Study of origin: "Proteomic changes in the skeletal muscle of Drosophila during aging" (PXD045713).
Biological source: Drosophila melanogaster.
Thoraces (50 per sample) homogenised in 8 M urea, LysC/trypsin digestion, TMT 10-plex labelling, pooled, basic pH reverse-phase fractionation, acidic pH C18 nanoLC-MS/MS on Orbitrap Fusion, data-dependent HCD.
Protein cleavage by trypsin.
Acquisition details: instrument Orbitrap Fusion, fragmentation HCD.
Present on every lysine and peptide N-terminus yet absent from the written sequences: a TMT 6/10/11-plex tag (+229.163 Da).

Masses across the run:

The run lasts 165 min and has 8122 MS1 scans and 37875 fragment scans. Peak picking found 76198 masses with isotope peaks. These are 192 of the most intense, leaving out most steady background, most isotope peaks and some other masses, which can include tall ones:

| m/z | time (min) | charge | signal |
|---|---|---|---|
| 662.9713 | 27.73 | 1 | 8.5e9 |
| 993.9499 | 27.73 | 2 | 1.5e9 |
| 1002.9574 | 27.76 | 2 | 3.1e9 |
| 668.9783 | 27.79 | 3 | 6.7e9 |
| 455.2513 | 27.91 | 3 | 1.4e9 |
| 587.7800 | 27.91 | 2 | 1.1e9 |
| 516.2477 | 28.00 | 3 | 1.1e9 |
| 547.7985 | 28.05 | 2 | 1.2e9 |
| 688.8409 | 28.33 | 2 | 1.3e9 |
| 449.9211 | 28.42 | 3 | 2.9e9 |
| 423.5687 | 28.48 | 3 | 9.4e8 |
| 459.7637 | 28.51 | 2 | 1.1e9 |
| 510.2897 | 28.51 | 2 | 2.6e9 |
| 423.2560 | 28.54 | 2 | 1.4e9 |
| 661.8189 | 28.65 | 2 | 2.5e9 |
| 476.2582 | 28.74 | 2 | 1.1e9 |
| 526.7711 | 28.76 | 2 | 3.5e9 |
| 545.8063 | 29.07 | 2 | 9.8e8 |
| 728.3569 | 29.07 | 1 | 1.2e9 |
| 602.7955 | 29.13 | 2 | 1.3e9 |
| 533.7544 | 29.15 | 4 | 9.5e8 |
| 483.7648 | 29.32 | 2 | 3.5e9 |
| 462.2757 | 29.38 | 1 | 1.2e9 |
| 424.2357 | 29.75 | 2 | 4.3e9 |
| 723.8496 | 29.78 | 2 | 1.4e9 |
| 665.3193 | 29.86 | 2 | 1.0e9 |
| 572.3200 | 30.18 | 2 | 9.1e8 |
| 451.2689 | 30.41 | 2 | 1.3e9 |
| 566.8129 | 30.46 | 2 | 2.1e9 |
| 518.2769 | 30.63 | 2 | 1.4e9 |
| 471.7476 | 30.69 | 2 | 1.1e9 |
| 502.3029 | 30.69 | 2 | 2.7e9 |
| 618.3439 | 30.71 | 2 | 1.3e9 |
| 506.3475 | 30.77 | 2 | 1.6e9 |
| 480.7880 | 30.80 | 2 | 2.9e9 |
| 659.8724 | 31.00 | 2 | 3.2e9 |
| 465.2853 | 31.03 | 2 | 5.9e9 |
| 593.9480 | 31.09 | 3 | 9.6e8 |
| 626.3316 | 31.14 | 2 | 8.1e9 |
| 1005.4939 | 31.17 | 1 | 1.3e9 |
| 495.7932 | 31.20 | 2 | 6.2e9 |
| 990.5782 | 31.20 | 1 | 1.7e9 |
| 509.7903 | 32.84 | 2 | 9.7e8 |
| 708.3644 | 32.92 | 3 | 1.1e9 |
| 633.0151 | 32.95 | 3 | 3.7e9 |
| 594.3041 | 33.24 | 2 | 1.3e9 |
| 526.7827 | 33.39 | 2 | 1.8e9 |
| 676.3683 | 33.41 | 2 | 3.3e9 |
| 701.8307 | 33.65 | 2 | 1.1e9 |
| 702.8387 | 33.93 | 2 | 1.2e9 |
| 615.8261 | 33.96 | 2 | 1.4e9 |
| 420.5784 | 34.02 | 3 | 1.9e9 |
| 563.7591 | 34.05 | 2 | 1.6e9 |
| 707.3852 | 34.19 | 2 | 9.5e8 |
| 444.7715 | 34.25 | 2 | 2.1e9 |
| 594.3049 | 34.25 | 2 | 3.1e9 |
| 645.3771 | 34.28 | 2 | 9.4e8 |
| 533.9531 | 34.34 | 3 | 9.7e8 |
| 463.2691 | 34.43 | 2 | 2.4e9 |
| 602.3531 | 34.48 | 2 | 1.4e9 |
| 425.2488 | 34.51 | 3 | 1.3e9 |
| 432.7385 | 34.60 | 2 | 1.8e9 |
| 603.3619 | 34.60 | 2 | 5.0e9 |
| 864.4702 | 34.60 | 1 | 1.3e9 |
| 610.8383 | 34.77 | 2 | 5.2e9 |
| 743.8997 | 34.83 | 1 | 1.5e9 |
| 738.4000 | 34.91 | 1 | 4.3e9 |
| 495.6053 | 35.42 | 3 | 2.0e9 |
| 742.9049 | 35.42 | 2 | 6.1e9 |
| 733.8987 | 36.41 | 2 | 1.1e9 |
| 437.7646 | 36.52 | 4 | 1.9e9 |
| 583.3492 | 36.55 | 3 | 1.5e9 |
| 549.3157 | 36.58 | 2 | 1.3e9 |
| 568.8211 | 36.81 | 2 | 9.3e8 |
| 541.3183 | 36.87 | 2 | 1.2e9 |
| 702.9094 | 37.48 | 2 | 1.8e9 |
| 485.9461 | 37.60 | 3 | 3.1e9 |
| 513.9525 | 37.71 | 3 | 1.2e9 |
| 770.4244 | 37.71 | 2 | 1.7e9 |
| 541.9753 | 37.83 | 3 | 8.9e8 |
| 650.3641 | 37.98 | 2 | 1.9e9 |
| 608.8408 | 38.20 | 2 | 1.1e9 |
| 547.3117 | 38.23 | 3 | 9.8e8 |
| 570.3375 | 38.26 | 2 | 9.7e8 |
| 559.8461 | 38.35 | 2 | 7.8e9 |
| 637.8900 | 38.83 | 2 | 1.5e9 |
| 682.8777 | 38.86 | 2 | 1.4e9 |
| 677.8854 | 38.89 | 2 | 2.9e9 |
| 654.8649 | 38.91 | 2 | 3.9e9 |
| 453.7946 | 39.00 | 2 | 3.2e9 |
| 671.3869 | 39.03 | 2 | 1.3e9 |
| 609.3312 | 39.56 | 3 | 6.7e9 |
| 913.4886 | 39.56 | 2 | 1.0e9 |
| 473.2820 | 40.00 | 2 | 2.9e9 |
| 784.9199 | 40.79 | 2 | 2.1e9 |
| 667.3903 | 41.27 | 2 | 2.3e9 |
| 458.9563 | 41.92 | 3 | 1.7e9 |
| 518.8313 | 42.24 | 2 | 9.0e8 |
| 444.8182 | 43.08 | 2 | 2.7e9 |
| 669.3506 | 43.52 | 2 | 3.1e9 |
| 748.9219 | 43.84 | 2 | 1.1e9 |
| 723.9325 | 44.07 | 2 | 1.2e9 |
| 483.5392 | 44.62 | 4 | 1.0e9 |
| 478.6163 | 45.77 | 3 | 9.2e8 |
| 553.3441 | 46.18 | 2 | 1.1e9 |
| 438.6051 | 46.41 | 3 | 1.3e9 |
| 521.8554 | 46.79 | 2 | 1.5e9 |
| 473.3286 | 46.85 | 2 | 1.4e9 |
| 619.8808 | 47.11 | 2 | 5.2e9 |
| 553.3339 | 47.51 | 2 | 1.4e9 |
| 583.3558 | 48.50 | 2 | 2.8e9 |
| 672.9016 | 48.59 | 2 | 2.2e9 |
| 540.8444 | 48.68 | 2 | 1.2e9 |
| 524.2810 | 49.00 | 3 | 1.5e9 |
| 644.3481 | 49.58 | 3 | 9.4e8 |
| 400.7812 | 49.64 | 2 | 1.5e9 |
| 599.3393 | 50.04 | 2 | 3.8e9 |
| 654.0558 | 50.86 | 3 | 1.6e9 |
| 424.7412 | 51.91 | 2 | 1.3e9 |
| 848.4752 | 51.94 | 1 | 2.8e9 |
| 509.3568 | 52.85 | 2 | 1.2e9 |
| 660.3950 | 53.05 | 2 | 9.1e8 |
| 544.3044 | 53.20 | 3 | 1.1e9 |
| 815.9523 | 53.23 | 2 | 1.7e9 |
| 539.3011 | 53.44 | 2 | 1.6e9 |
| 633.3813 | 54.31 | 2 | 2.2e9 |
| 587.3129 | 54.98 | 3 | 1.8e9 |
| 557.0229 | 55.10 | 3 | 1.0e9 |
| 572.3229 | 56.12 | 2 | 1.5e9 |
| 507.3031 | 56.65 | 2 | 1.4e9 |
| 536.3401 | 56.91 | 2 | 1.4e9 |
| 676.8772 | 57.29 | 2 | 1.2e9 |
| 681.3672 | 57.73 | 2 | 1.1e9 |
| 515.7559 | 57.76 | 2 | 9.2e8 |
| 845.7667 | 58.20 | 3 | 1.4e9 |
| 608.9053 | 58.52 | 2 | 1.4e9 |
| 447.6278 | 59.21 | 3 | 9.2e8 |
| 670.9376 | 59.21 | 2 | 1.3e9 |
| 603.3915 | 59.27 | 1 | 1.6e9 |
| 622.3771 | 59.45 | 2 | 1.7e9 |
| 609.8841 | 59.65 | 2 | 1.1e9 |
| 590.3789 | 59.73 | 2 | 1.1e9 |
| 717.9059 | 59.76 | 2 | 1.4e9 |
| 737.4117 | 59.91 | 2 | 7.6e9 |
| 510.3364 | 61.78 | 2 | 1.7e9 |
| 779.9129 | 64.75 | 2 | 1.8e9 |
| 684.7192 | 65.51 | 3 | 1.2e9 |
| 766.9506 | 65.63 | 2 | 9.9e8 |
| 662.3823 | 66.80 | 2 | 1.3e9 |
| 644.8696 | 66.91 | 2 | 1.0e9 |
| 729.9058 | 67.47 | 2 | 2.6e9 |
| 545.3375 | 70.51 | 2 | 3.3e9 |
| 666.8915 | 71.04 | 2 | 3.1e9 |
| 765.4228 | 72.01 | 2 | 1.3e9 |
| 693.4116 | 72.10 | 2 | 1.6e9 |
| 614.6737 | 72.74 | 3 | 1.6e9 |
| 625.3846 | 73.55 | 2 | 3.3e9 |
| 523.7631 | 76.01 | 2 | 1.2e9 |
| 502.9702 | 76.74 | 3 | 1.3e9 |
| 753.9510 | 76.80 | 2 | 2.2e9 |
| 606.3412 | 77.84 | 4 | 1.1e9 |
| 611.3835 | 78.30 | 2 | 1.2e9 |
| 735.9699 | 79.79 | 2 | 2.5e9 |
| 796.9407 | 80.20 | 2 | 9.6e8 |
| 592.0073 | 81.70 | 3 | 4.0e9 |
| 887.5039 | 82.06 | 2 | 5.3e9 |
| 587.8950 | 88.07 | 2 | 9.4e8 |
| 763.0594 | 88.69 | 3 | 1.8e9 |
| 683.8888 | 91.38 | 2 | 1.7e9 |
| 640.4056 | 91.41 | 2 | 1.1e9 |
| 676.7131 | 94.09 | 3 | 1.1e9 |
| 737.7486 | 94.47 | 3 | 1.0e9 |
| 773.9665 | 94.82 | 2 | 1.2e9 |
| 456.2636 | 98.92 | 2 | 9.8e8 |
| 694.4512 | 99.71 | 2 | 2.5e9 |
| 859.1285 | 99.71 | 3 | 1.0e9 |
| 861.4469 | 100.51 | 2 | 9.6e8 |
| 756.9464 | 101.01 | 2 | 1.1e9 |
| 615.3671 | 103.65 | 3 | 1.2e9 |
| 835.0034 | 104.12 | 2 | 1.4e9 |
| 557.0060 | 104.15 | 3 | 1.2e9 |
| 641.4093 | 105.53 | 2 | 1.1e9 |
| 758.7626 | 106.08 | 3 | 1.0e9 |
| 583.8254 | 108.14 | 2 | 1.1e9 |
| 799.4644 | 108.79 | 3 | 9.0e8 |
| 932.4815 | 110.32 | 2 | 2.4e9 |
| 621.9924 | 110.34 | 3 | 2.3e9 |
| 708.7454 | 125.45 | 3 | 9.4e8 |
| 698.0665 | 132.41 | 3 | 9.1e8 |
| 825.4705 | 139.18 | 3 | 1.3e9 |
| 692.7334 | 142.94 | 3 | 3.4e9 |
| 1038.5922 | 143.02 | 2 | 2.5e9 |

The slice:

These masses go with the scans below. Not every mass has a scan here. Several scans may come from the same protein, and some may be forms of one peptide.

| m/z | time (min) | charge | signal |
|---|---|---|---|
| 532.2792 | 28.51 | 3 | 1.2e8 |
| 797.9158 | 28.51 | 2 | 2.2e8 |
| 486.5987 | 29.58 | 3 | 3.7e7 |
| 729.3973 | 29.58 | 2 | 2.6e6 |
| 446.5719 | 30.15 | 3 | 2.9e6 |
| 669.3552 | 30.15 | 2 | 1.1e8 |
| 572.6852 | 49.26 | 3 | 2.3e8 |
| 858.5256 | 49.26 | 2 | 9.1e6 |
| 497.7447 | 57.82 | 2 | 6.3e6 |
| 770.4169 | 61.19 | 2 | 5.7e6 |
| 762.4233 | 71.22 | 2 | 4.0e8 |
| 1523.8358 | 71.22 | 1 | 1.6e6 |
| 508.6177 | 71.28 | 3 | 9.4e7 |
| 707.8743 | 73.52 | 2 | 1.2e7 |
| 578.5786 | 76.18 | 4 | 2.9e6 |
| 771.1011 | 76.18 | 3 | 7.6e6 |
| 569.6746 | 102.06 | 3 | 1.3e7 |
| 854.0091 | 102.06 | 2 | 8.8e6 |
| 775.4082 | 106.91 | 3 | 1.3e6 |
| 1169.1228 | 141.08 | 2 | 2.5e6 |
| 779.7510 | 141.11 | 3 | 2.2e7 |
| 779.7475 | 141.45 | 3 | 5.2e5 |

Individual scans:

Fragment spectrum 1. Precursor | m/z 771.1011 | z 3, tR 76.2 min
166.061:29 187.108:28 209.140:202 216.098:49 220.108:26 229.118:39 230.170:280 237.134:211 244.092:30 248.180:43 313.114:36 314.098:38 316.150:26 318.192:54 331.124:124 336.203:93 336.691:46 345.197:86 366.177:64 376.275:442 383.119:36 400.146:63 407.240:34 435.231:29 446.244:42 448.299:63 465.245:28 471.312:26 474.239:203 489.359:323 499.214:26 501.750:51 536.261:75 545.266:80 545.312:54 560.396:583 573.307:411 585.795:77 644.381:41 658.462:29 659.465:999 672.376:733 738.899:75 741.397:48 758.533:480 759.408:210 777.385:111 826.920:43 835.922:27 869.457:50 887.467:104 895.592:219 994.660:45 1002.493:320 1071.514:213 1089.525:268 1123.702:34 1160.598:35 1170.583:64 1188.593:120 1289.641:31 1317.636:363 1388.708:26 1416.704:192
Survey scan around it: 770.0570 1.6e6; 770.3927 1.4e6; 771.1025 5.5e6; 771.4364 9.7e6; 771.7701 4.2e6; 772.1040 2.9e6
Peak assignments:
* 376.275 = y1
* 489.359 = y2
* 560.396 = y3
* 659.465 = y4
* 758.533 = y5
* 895.592 = y6
* 448.299 = y6++
* 994.660 = y7
* 1123.702 = y8
* 345.197 = b1
* 474.239 = b2
* 573.307 = b3
* 672.376 = b4
* 759.408 = b5
* 887.467 = b6
* 1002.493 = b7
* 1089.525 = b8
* 1188.593 = b9
* 1317.636 = b10
* 1416.704 = b11
* 777.385 = b12++
* 826.920 = b13++
* 741.397 = b5-H2O
* 869.457 = b6-H2O
* 1071.514 = b8-H2O
* 1170.583 = b9-H2O
* 446.244 = a2
* 545.312 = a3
* 644.381 = a4
* 1160.598 = a9
* 1289.641 = a10
* 1388.708 = a11
* 187.108 = VS internal
* 209.140 = VH-CO internal
* 216.098 = SQ internal
* 229.118 = EV internal
* 237.134 = VH internal
* 244.092 = QD internal
* 313.114 = SQD-H2O internal
* 316.150 = SVE internal
* 331.124 = SQD internal
* 336.203 = VHV internal
* 366.177 = EVH internal
* 407.240 = HVVA internal
* 465.245 = VEVH internal
* 230.170 = tag ion
Candidates, best first: {"DEVVSQDSVEVHVVALK": 0.99}
Protein: Nuclear pore membrane glycoprotein 210 (Gp210, A1Z6H7)

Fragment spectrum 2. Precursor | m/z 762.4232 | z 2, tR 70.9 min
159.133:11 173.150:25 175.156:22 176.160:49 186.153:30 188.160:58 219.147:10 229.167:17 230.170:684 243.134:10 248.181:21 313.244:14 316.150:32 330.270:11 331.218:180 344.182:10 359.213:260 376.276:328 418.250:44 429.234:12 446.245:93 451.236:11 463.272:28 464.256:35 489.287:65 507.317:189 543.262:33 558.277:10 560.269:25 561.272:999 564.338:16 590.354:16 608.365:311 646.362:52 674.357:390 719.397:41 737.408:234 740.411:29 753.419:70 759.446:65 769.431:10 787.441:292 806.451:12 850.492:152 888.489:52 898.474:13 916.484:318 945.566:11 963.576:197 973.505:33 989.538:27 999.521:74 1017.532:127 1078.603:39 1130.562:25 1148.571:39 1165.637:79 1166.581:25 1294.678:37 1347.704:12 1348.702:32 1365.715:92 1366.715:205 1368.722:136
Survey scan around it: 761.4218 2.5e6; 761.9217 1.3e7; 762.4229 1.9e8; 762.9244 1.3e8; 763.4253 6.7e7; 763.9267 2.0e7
Peak assignments:
* 376.276 = y1
* 507.317 = y2
* 608.365 = y3
* 737.408 = y4
* 850.492 = y5
* 963.576 = y6
* 1078.603 = y7
* 1165.637 = y8
* 359.213 = b1
* 446.245 = b2
* 561.272 = b3
* 674.357 = b4
* 787.441 = b5
* 916.484 = b6
* 1017.532 = b7
* 1148.571 = b8
* 590.354 = y3-H2O
* 719.397 = y4-H2O
* 945.566 = y6-H2O
* 543.262 = b3-H2O
* 769.431 = b5-H2O
* 898.474 = b6-H2O
* 999.521 = b7-H2O
* 1130.562 = b8-H2O
* 331.218 = a1
* 418.250 = a2
* 646.362 = a4
* 759.446 = a5
* 888.489 = a6
* 989.538 = a7
* 753.419 = precursor-H2O++
* 243.134 = LE internal
* 316.150 = SDL internal
* 344.182 = LET internal
* 429.234 = SDLL internal
* 230.170 = tag ion
Candidates, best first: {"ESDLLETMK": 0.99}
Protein: Multifunctional fusion protein (P5CDh1, Q8T3P0)

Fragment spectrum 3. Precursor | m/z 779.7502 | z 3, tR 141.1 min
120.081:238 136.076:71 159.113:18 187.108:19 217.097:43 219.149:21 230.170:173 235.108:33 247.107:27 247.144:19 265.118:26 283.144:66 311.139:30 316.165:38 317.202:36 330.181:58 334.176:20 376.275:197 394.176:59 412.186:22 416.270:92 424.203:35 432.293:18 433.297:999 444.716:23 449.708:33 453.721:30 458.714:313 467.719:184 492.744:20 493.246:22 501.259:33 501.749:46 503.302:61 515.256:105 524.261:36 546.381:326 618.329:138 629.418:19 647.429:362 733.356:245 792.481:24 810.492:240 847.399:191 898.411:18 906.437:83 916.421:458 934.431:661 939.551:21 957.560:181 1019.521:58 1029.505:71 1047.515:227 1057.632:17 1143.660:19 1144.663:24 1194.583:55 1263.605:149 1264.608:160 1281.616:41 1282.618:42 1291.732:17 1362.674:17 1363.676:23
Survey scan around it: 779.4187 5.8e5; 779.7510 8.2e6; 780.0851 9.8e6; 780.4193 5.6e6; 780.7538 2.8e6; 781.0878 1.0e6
Peak assignments:
* 376.275 = y1
* 433.297 = y2
* 546.381 = y3
* 647.429 = y4
* 810.492 = y5
* 957.560 = y6
* 1143.660 = y8
* 317.202 = b1
* 416.270 = b2
* 503.302 = b3
* 618.329 = b4
* 733.356 = b5
* 847.399 = b6
* 934.431 = b7
* 1047.515 = b8
* 1194.583 = b9
* 1281.616 = b10
* 629.418 = y4-H2O
* 792.481 = y5-H2O
* 939.551 = y6-H2O
* 916.421 = b7-H2O
* 1029.505 = b8-H2O
* 1263.605 = b10-H2O
* 1362.674 = b11-H2O
* 906.437 = a7
* 1019.521 = a8
* 159.113 = VS-CO internal
* 187.108 = VS internal
* 217.097 = FS-H2O internal
* 219.149 = VF-CO internal
* 235.108 = FS internal
* 247.107 = YT-H2O internal
* 247.144 = VF internal
* 265.118 = YT internal
* 283.144 = FY-CO internal
* 311.139 = FY internal
* 316.165 = FSV-H2O internal
* 334.176 = FSV internal
* 394.176 = FYT-H2O internal
* 412.186 = FYT internal
* 120.081 = imm F
* 136.076 = imm Y
* 230.170 = tag ion
* 1144.663 = y8 M+1
* 1264.608 = b10-H2O M+1
* 1282.618 = b10 M+1
* 1363.676 = b11-H2O M+1
Candidates, best first: {"SVSDDNSIFSVFYTLGK": 0.99}
Protein: Extended synaptotagmin-like protein 2, isoform C (Esyt2, A0A0B4K6F9)

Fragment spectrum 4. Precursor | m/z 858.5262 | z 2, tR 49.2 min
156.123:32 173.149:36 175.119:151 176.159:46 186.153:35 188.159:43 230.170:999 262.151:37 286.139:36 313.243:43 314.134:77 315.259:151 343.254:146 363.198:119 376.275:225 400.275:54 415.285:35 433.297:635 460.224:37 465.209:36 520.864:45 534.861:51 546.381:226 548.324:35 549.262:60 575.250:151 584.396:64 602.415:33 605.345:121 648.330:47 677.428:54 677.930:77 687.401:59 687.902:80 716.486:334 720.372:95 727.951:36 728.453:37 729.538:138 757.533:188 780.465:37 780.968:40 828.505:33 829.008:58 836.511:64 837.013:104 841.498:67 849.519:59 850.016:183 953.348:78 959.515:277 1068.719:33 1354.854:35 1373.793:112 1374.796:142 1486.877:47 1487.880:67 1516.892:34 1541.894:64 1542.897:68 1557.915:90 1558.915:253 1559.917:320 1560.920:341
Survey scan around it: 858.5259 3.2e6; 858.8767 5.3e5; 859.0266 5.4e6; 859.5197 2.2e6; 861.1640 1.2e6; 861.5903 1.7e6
Peak assignments:
* 175.119 = y1
* 262.151 = y2
* 363.198 = y3
* 549.262 = y5
* 648.330 = y6
* 959.515 = y9
* 1373.793 = y11
* 687.401 = y11++
* 343.254 = b1
* 400.275 = b2
* 757.533 = b3
* 1068.719 = b6
* 534.861 = b6++
* 584.396 = b7++
* 677.428 = b9++
* 727.951 = b10++
* 315.259 = a1
* 729.538 = a3
* 849.519 = precursor-H2O++
* 850.016 = precursor-NH3++
* 286.139 = VGE internal
* 230.170 = tag ion
* 677.930 = b9++ M+1
* 687.902 = y11++ M+1
* 728.453 = b10++ M+1
* 1374.796 = y11 M+1
Candidates, best first: {"IGKPTLVGETSR": 0.99}
Protein: ATPase family AAA domain-containing protein 3A homolog (bor, Q9VEX6)

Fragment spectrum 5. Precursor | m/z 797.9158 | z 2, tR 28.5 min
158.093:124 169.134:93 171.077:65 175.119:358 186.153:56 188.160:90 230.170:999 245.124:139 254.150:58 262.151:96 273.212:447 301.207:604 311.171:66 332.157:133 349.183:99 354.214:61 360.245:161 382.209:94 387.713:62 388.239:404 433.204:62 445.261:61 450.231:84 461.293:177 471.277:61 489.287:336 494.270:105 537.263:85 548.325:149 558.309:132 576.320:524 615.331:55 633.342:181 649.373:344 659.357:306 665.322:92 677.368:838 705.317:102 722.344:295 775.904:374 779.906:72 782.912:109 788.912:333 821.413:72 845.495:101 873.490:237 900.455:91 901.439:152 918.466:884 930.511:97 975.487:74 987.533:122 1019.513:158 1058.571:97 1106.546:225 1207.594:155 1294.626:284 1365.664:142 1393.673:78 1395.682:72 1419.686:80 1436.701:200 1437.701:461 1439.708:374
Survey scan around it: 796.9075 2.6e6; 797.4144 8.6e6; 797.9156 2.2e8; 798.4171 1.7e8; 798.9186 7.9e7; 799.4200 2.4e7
Peak assignments:
* 175.119 = y1
* 262.151 = y2
* 349.183 = y3
* 450.231 = y4
* 537.263 = y5
* 665.322 = y7
* 722.344 = y8
* 821.413 = y9
* 918.466 = y10
* 1019.513 = y11
* 1106.546 = y12
* 1207.594 = y13
* 1294.626 = y14
* 301.207 = b1
* 388.239 = b2
* 489.287 = b3
* 576.320 = b4
* 677.368 = b5
* 873.490 = b7
* 930.511 = b8
* 987.533 = b9
* 1058.571 = b10
* 158.093 = y1-NH3
* 245.124 = y2-NH3
* 332.157 = y3-NH3
* 433.204 = y4-NH3
* 705.317 = y8-NH3
* 900.455 = y10-H2O
* 901.439 = y10-NH3
* 471.277 = b3-H2O
* 558.309 = b4-H2O
* 659.357 = b5-H2O
* 273.212 = a1
* 360.245 = a2
* 461.293 = a3
* 548.325 = a4
* 649.373 = a5
* 845.495 = a7
* 788.912 = precursor-H2O++
* 254.150 = PVG internal
* 311.171 = PVGG internal
* 382.209 = PVGGA internal
* 230.170 = tag ion
Candidates, best first: {"ASTSTPVGGASTSSR": 0.99}
Protein: Lamin-C (LamC, Q03427)

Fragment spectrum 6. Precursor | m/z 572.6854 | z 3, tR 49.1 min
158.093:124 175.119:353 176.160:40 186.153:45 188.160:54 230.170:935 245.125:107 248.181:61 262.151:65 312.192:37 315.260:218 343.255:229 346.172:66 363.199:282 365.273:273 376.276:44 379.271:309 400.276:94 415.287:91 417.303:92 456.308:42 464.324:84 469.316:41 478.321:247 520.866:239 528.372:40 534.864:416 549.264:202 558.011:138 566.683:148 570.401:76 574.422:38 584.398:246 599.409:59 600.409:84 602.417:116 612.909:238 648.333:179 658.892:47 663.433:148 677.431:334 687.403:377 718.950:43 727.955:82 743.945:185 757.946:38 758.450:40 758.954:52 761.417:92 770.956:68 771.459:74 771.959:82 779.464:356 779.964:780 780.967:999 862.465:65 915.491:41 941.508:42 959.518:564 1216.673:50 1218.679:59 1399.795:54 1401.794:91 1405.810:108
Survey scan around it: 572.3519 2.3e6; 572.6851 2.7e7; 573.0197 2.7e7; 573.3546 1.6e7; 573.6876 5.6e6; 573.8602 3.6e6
Same neutral mass as scan 4, at another charge and at about the same time. Recurring here: scan 4's b10++, y1, y2, y3, y5, y6, y9 and y11++.
Peak assignments:
* 175.119 = y1
* 262.151 = y2
* 363.199 = y3
* 549.264 = y5
* 648.333 = y6
* 761.417 = y7
* 862.465 = y8
* 959.518 = y9
* 658.892 = y10++
* 687.403 = y11++
* 343.255 = b1
* 400.276 = b2
* 379.271 = b3++
* 478.321 = b5++
* 534.864 = b6++
* 584.398 = b7++
* 612.909 = b8++
* 677.431 = b9++
* 727.955 = b10++
* 158.093 = y1-NH3
* 245.125 = y2-NH3
* 346.172 = y3-NH3
* 941.508 = y9-H2O
* 469.316 = b5-H2O++
* 718.950 = b10-H2O++
* 315.260 = a1
* 566.683 = precursor-H2O+++
* 312.192 = PTL internal
* 415.287 = GK internal
* 230.170 = tag ion
Candidates, best first: {"IGKPTLVGETSR": 0.99}
Protein: ATPase family AAA domain-containing protein 3A homolog (bor, Q9VEX6)

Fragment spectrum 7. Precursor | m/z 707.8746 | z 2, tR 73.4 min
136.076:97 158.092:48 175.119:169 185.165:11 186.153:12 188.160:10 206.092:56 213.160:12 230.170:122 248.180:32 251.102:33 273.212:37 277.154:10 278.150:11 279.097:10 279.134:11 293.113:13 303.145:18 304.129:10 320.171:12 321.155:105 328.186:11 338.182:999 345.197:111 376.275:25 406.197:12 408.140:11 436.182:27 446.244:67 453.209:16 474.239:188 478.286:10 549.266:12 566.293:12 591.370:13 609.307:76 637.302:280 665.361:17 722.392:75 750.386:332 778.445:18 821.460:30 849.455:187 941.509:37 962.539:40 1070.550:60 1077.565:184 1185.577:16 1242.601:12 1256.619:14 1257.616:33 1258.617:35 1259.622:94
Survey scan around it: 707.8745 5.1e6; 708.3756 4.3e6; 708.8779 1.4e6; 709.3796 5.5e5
Peak assignments:
* 175.119 = y1
* 338.182 = y2
* 453.209 = y3
* 566.293 = y4
* 665.361 = y5
* 778.445 = y6
* 941.509 = y7
* 1070.550 = y8
* 345.197 = b1
* 474.239 = b2
* 637.302 = b3
* 750.386 = b4
* 849.455 = b5
* 962.539 = b6
* 1077.565 = b7
* 158.092 = y1-NH3
* 320.171 = y2-H2O
* 321.155 = y2-NH3
* 436.182 = y3-NH3
* 549.266 = y4-NH3
* 446.244 = a2
* 609.307 = a3
* 722.392 = a4
* 821.460 = a5
* 185.165 = LV-CO internal
* 213.160 = LV internal
* 251.102 = DY-CO internal
* 277.154 = YL internal
* 279.097 = DY internal
* 293.113 = EY internal
* 328.186 = VLD internal
* 406.197 = EYL internal
* 136.076 = imm Y
* 230.170 = tag ion
Candidates, best first: {"DEYLVLDYR": 0.99}
Protein: Small ribosomal subunit protein mS40 (mRpS18B, Q9VIN9)

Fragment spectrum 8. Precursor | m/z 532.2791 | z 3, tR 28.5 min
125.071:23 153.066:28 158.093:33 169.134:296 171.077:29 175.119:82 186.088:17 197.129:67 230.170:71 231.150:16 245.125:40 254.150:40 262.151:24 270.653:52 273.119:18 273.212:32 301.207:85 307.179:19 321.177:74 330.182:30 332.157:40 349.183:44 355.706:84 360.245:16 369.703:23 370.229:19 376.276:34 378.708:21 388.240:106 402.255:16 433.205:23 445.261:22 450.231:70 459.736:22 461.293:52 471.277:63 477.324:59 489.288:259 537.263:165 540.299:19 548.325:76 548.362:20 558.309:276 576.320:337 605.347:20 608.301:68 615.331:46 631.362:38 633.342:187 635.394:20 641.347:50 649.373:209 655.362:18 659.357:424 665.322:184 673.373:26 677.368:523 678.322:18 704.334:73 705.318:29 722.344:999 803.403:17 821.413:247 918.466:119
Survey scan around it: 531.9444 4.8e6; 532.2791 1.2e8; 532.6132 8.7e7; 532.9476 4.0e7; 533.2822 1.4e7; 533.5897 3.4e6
The same neutral mass as scan 5, in a different charge state and at about the same time. The peaks in common include scan 5's y2, y3, y4, y5, y7, y8, y9 and y10.
Peak assignments:
* 175.119 = y1
* 262.151 = y2
* 349.183 = y3
* 450.231 = y4
* 537.263 = y5
* 608.301 = y6
* 665.322 = y7
* 722.344 = y8
* 821.413 = y9
* 918.466 = y10
* 459.736 = y10++
* 301.207 = b1
* 388.240 = b2
* 489.288 = b3
* 576.320 = b4
* 677.368 = b5
* 158.093 = y1-NH3
* 245.125 = y2-NH3
* 332.157 = y3-NH3
* 433.205 = y4-NH3
* 704.334 = y8-H2O
* 705.318 = y8-NH3
* 803.403 = y9-H2O
* 370.229 = b2-H2O
* 471.277 = b3-H2O
* 558.309 = b4-H2O
* 659.357 = b5-H2O
* 273.212 = a1
* 360.245 = a2
* 461.293 = a3
* 548.325 = a4
* 649.373 = a5
* 169.134 = PV-CO internal
* 186.088 = GGA internal
* 197.129 = PV internal
* 254.150 = PVG internal
* 273.119 = GGAS internal
* 230.170 = tag ion
Candidates, best first: {"ASTSTPVGGASTSSR": 0.99}
Protein: Lamin-C (LamC, Q03427)

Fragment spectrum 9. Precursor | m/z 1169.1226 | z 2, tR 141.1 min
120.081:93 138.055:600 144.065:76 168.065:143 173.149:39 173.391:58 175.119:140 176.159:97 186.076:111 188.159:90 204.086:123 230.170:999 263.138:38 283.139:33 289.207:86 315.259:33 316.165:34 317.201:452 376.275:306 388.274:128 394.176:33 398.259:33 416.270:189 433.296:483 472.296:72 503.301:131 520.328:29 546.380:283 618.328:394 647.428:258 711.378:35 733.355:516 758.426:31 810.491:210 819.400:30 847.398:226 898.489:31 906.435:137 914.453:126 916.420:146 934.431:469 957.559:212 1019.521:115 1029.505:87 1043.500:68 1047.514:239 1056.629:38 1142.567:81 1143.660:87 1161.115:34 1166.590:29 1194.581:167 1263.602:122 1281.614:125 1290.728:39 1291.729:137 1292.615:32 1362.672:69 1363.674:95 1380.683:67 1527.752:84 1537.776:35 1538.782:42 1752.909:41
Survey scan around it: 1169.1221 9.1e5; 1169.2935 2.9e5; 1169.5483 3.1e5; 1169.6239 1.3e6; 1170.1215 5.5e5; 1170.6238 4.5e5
The same neutral mass as scan 3, in a different charge state and at about the same time. Recurring here: scan 3's b10, y1, y2, y3, y4, y5, y6 and y8.
Peak assignments:
* 376.275 = y1
* 433.296 = y2
* 546.380 = y3
* 647.428 = y4
* 810.491 = y5
* 957.559 = y6
* 1056.629 = y7
* 1143.660 = y8
* 1290.728 = y9
* 317.201 = b1
* 416.270 = b2
* 503.301 = b3
* 618.328 = b4
* 733.355 = b5
* 847.398 = b6
* 934.431 = b7
* 1047.514 = b8
* 1194.581 = b9
* 1281.614 = b10
* 1380.683 = b11
* 1527.752 = b12
* 398.259 = b2-H2O
* 916.420 = b7-H2O
* 1029.505 = b8-H2O
* 1263.602 = b10-H2O
* 1362.672 = b11-H2O
* 289.207 = a1
* 388.274 = a2
* 819.400 = a6
* 906.435 = a7
* 1019.521 = a8
* 1166.590 = a9
* 120.081 = imm F
* 230.170 = tag ion
* 1363.674 = b11-H2O M+1
Candidates, best first: {"SVSDDNSIFSVFYTLGK": 0.99}
Protein: Extended synaptotagmin-like protein 2, isoform C (Esyt2, A0A0B4K6F9)

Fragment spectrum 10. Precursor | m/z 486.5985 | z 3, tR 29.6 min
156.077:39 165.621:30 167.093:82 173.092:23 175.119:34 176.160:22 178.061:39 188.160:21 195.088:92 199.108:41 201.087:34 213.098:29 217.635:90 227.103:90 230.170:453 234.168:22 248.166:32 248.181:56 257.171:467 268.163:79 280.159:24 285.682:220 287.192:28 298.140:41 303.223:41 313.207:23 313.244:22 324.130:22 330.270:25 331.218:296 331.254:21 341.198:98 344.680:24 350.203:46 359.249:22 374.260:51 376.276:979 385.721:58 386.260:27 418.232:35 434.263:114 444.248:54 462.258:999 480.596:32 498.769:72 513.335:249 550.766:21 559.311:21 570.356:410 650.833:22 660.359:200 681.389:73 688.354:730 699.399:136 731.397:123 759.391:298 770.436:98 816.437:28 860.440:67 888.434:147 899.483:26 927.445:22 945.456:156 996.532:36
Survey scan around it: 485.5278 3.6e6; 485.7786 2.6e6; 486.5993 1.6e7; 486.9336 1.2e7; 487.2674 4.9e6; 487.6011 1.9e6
Peak assignments:
* 376.276 = y1
* 513.335 = y2
* 257.171 = y2++
* 570.356 = y3
* 285.682 = y3++
* 699.399 = y4
* 350.203 = y4++
* 770.436 = y5
* 385.721 = y5++
* 899.483 = y6
* 996.532 = y7
* 498.769 = y7++
* 331.218 = b1
* 462.258 = b2
* 559.311 = b3
* 688.354 = b4
* 759.391 = b5
* 888.434 = b6
* 945.456 = b7
* 359.249 = y1-NH3
* 681.389 = y4-H2O
* 341.198 = y4-H2O++
* 444.248 = b2-H2O
* 927.445 = b7-H2O
* 303.223 = a1
* 434.263 = a2
* 660.359 = a4
* 731.397 = a5
* 860.440 = a6
* 480.596 = precursor-H2O+++
* 167.093 = GH-CO internal
* 173.092 = EA-CO internal
* 195.088 = GH internal
* 199.108 = PE-CO internal
* 201.087 = EA internal
* 227.103 = PE internal
* 298.140 = PEA internal
* 324.130 = EGH internal
* 230.170 = tag ion
Candidates, best first: {"TMPEAEGHK": 0.99}
Protein: IP12392p (Dmel\CG31436, Q8IMT3)

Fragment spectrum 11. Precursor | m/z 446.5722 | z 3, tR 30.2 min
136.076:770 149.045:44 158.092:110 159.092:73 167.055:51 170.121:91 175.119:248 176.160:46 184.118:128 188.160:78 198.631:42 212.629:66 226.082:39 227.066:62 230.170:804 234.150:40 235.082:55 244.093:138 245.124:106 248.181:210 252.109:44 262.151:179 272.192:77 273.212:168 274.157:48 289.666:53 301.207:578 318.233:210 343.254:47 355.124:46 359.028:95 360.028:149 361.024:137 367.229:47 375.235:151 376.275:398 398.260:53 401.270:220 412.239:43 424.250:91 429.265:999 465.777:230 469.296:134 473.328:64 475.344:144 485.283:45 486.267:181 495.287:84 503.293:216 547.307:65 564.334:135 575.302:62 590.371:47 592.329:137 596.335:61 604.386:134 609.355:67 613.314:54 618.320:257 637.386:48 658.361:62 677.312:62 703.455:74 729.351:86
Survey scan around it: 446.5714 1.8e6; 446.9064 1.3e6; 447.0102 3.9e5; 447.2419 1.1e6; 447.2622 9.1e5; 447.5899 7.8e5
Peak assignments:
* 175.119 = y1
* 262.151 = y2
* 375.235 = y3
* 503.293 = y4
* 618.320 = y5
* 301.207 = b1
* 429.265 = b2
* 592.329 = b3
* 158.092 = y1-NH3
* 245.124 = y2-NH3
* 485.283 = y4-H2O
* 486.267 = y4-NH3
* 729.351 = y6-NH3
* 412.239 = b2-NH3
* 575.302 = b3-NH3
* 273.212 = a1
* 401.270 = a2
* 564.334 = a3
* 244.093 = QD internal
* 136.076 = imm Y
* 230.170 = tag ion
Candidates, best first: {"AQYQDQLSR": 0.99}
Protein: ATPase family AAA domain-containing protein 3A homolog (bor, Q9VEX6)

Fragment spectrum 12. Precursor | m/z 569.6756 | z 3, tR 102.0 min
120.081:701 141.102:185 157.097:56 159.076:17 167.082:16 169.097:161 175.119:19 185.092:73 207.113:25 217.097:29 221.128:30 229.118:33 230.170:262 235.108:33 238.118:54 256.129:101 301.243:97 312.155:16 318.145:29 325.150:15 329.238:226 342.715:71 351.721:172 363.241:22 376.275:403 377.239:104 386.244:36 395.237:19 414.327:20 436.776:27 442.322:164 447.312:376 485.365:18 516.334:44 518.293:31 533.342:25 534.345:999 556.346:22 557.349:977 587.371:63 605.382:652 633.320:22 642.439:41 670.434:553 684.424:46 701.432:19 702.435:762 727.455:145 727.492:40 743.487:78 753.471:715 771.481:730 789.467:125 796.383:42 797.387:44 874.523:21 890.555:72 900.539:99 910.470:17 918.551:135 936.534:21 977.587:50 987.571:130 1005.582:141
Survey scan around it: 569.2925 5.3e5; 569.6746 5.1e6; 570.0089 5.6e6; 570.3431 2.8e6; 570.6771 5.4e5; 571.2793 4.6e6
Peak assignments:
* 376.275 = y1
* 447.312 = y2
* 534.345 = y3
* 605.382 = y4
* 702.435 = y5
* 351.721 = y5++
* 789.467 = y6
* 395.237 = y6++
* 936.534 = y7
* 329.238 = b1
* 442.322 = b2
* 557.349 = b3
* 670.434 = b4
* 771.481 = b5
* 918.551 = b6
* 1005.582 = b7
* 516.334 = y3-H2O
* 587.371 = y4-H2O
* 684.424 = y5-H2O
* 342.715 = y5-H2O++
* 753.471 = b5-H2O
* 900.539 = b6-H2O
* 987.571 = b7-H2O
* 301.243 = a1
* 414.327 = a2
* 642.439 = a4
* 743.487 = a5
* 890.555 = a6
* 977.587 = a7
* 141.102 = PA-CO internal
* 157.097 = SP-CO internal
* 159.076 = AS internal
* 167.082 = SP-H2O internal
* 169.097 = PA internal
* 185.092 = SP internal
* 207.113 = FS-CO internal
* 217.097 = FS-H2O internal
* 229.118 = ID internal
* 235.108 = FS internal
* 238.118 = SPA-H2O internal
* 256.129 = SPA internal
* 120.081 = imm F
* 230.170 = tag ion
Candidates, best first: {"VIDLTFSPASAK": 0.99}
Protein: IP12392p (Dmel\CG31436, Q8IMT3)

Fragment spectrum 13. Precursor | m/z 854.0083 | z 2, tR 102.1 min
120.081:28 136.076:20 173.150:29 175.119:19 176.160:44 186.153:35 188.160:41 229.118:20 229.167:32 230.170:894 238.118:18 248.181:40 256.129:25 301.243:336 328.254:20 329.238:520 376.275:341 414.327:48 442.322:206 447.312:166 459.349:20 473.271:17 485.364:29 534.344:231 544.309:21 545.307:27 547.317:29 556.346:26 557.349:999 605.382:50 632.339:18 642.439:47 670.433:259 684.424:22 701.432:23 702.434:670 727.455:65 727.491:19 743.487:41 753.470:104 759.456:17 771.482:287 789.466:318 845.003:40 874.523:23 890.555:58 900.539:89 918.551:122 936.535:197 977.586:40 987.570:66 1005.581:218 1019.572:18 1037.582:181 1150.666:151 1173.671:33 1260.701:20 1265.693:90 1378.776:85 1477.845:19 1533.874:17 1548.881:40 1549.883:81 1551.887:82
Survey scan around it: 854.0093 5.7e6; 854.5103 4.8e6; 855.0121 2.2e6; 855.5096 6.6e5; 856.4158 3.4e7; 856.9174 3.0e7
The same neutral mass as scan 12, in a different charge state and at about the same time. Shared peaks include scan 12's b7, y1, y2, y3, y4, y5, y6 and y7.
Peak assignments:
* 376.275 = y1
* 447.312 = y2
* 534.344 = y3
* 605.382 = y4
* 702.434 = y5
* 789.466 = y6
* 936.535 = y7
* 1037.582 = y8
* 1150.666 = y9
* 1265.693 = y10
* 1378.776 = y11
* 329.238 = b1
* 442.322 = b2
* 557.349 = b3
* 670.433 = b4
* 771.482 = b5
* 918.551 = b6
* 1005.581 = b7
* 1173.671 = b9
* 1260.701 = b10
* 684.424 = y5-H2O
* 1019.572 = y8-H2O
* 753.470 = b5-H2O
* 900.539 = b6-H2O
* 987.570 = b7-H2O
* 301.243 = a1
* 414.327 = a2
* 642.439 = a4
* 743.487 = a5
* 890.555 = a6
* 977.586 = a7
* 845.003 = precursor-H2O++
* 229.118 = ID internal
* 238.118 = SPA-H2O internal
* 256.129 = SPA internal
* 120.081 = imm F
* 230.170 = tag ion
Candidates, best first: {"VIDLTFSPASAK": 0.99}
Protein: IP12392p (Dmel\CG31436, Q8IMT3)

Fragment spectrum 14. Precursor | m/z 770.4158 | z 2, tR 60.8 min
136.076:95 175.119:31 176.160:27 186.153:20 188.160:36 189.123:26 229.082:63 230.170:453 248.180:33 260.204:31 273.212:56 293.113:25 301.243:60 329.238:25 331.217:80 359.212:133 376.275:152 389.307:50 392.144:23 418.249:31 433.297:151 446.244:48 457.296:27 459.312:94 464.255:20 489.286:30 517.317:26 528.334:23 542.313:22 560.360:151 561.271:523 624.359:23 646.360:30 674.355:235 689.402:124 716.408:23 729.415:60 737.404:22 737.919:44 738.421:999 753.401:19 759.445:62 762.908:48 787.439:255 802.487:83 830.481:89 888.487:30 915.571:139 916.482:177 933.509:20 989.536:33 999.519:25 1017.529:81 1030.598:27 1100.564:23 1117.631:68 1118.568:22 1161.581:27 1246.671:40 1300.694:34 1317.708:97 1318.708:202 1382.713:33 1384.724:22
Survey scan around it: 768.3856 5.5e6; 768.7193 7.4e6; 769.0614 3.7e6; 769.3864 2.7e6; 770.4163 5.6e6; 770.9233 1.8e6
Relative to scan 2, the neutral mass is about 15.99 Da heavier. Recurring here: scan 2's b1, b2, b3, b4, b5, b6, b7 and y1. Moved by the same mass: scan 2's y3 to 624.359, y4 to 753.401.
Peak assignments:
* 376.275 = y1
* 624.359 = y3
* 753.401 = y4
* 359.212 = b1
* 446.244 = b2
* 561.271 = b3
* 674.355 = b4
* 787.439 = b5
* 916.482 = b6
* 1017.529 = b7
* 459.312 = y2-CH4SO
* 560.360 = y3-CH4SO
* 689.402 = y4-CH4SO
* 802.487 = y5-CH4SO
* 915.571 = y6-CH4SO
* 1030.598 = y7-CH4SO
* 1117.631 = y8-CH4SO
* 999.519 = b7-H2O
* 1100.564 = b8-CH4SO
* 331.217 = a1
* 418.249 = a2
* 646.360 = a4
* 759.445 = a5
* 888.487 = a6
* 989.536 = a7
* 738.421 = precursor-CH4SO++
* 230.170 = tag ion
Candidates, best first: {"ESDLLETM[Oxidation]K": 0.90}
Protein: Multifunctional fusion protein (P5CDh1, Q8T3P0)

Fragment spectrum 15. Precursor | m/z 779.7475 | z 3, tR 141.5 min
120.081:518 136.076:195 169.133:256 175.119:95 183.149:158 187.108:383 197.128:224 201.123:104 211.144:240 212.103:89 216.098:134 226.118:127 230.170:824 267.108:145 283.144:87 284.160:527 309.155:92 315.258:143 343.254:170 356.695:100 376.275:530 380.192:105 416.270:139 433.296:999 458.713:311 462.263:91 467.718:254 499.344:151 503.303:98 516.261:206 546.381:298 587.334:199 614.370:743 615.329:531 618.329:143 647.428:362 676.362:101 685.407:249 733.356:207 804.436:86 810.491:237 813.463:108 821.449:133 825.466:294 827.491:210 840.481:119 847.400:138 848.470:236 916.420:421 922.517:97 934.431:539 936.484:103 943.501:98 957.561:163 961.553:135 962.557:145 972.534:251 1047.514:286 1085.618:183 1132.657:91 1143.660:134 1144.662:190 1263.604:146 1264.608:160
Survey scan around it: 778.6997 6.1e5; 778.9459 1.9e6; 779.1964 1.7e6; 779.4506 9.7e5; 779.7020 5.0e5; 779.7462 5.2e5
Same precursor as scan 3 and at about the same time. The peaks in common include scan 3's b8, y1, y2, y3, y4, y5, y6 and y8.
Peak assignments:
* 376.275 = y1
* 433.296 = y2
* 546.381 = y3
* 647.428 = y4
* 810.491 = y5
* 957.561 = y6
* 1143.660 = y8
* 416.270 = b2
* 503.303 = b3
* 618.329 = b4
* 733.356 = b5
* 847.400 = b6
* 934.431 = b7
* 1047.514 = b8
* 916.420 = b7-H2O
* 1263.604 = b10-H2O
* 120.081 = imm F
* 136.076 = imm Y
* 230.170 = tag ion
* 1144.662 = y8 M+1
* 1264.608 = b10-H2O M+1
Candidates, best first: {"SVSDDNSIFSVFYTLGK": 0.99}
Protein: Extended synaptotagmin-like protein 2, isoform C (Esyt2, A0A0B4K6F9)

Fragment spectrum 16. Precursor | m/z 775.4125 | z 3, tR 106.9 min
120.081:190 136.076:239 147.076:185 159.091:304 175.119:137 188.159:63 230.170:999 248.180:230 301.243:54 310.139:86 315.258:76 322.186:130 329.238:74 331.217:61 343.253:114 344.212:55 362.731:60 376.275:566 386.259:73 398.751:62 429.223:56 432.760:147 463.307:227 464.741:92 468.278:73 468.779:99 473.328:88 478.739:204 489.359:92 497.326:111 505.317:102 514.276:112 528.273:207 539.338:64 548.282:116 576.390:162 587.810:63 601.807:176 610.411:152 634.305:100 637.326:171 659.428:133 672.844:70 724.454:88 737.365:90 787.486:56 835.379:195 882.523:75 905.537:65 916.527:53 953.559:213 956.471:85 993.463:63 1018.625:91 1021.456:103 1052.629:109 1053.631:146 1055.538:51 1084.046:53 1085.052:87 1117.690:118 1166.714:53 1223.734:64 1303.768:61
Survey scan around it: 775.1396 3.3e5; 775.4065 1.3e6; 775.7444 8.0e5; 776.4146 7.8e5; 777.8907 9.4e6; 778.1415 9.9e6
Peak assignments:
* 175.119 = y1
* 322.186 = y2
* 548.282 = y4
* 905.537 = y5
* 1018.625 = y6
* 1117.690 = y7
* 1303.768 = y8
* 331.217 = b1
* 634.305 = b4
* 835.379 = b6
* 1021.456 = b7
* 993.463 = a7
* 120.081 = imm F
* 159.091 = imm W
* 230.170 = tag ion
Candidates, best first: {"TGMDSNWWVIKPEFR": 0.99}
Protein: Transcription initiation factor TFIID subunit 1 (Taf1, P51123)

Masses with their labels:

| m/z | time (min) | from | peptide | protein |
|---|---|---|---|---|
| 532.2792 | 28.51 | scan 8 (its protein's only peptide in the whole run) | ASTSTPVGGASTSSR | LamC (rests on one peptide) |
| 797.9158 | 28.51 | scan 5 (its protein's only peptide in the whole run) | ASTSTPVGGASTSSR | LamC (rests on one peptide) |
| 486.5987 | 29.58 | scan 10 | TMPEAEGHK | IP12392p (Q8IMT3) |
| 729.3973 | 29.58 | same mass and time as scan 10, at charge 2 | TMPEAEGHK | IP12392p (Q8IMT3) |
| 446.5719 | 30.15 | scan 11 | AQYQDQLSR | bor |
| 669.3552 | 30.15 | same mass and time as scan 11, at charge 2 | AQYQDQLSR | bor |
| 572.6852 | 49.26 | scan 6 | IGKPTLVGETSR | bor |
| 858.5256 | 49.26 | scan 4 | IGKPTLVGETSR | bor |
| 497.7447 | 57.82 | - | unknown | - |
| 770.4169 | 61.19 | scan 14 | ESDLLETM[Oxidation]K | P5CDh1 |
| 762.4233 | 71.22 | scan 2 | ESDLLETMK | P5CDh1 |
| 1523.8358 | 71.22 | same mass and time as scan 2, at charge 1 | ESDLLETMK | P5CDh1 |
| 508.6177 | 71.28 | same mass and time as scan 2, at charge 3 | ESDLLETMK | P5CDh1 |
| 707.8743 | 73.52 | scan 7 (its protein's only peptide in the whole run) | DEYLVLDYR | mRpS18B (rests on one peptide) |
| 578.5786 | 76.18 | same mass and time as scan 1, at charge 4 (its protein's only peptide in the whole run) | DEVVSQDSVEVHVVALK | Gp210 (rests on one peptide) |
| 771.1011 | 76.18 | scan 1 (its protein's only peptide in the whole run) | DEVVSQDSVEVHVVALK | Gp210 (rests on one peptide) |
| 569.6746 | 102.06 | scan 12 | VIDLTFSPASAK | IP12392p (Q8IMT3) |
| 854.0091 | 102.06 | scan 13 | VIDLTFSPASAK | IP12392p (Q8IMT3) |
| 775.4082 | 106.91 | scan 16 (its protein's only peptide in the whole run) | TGMDSNWWVIKPEFR | Taf1 (rests on one peptide) |
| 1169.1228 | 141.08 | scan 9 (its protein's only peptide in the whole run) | SVSDDNSIFSVFYTLGK | Esyt2 (rests on one peptide) |
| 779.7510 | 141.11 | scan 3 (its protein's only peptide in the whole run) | SVSDDNSIFSVFYTLGK | Esyt2 (rests on one peptide) |
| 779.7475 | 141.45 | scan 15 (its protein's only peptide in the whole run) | SVSDDNSIFSVFYTLGK | Esyt2 (rests on one peptide) |

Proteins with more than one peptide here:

- Scans 4, 6 and 11: 2 peptides of ATPase family AAA domain-containing protein 3A homolog (bor, Q9VEX6). These scans cover residues 136-144 and 285-296 of its 604 residues.
- Scans 10, 12 and 13: 2 peptides of IP12392p (Dmel\CG31436, Q8IMT3). These scans cover residues 41-52 and 82-90 of its 420 residues.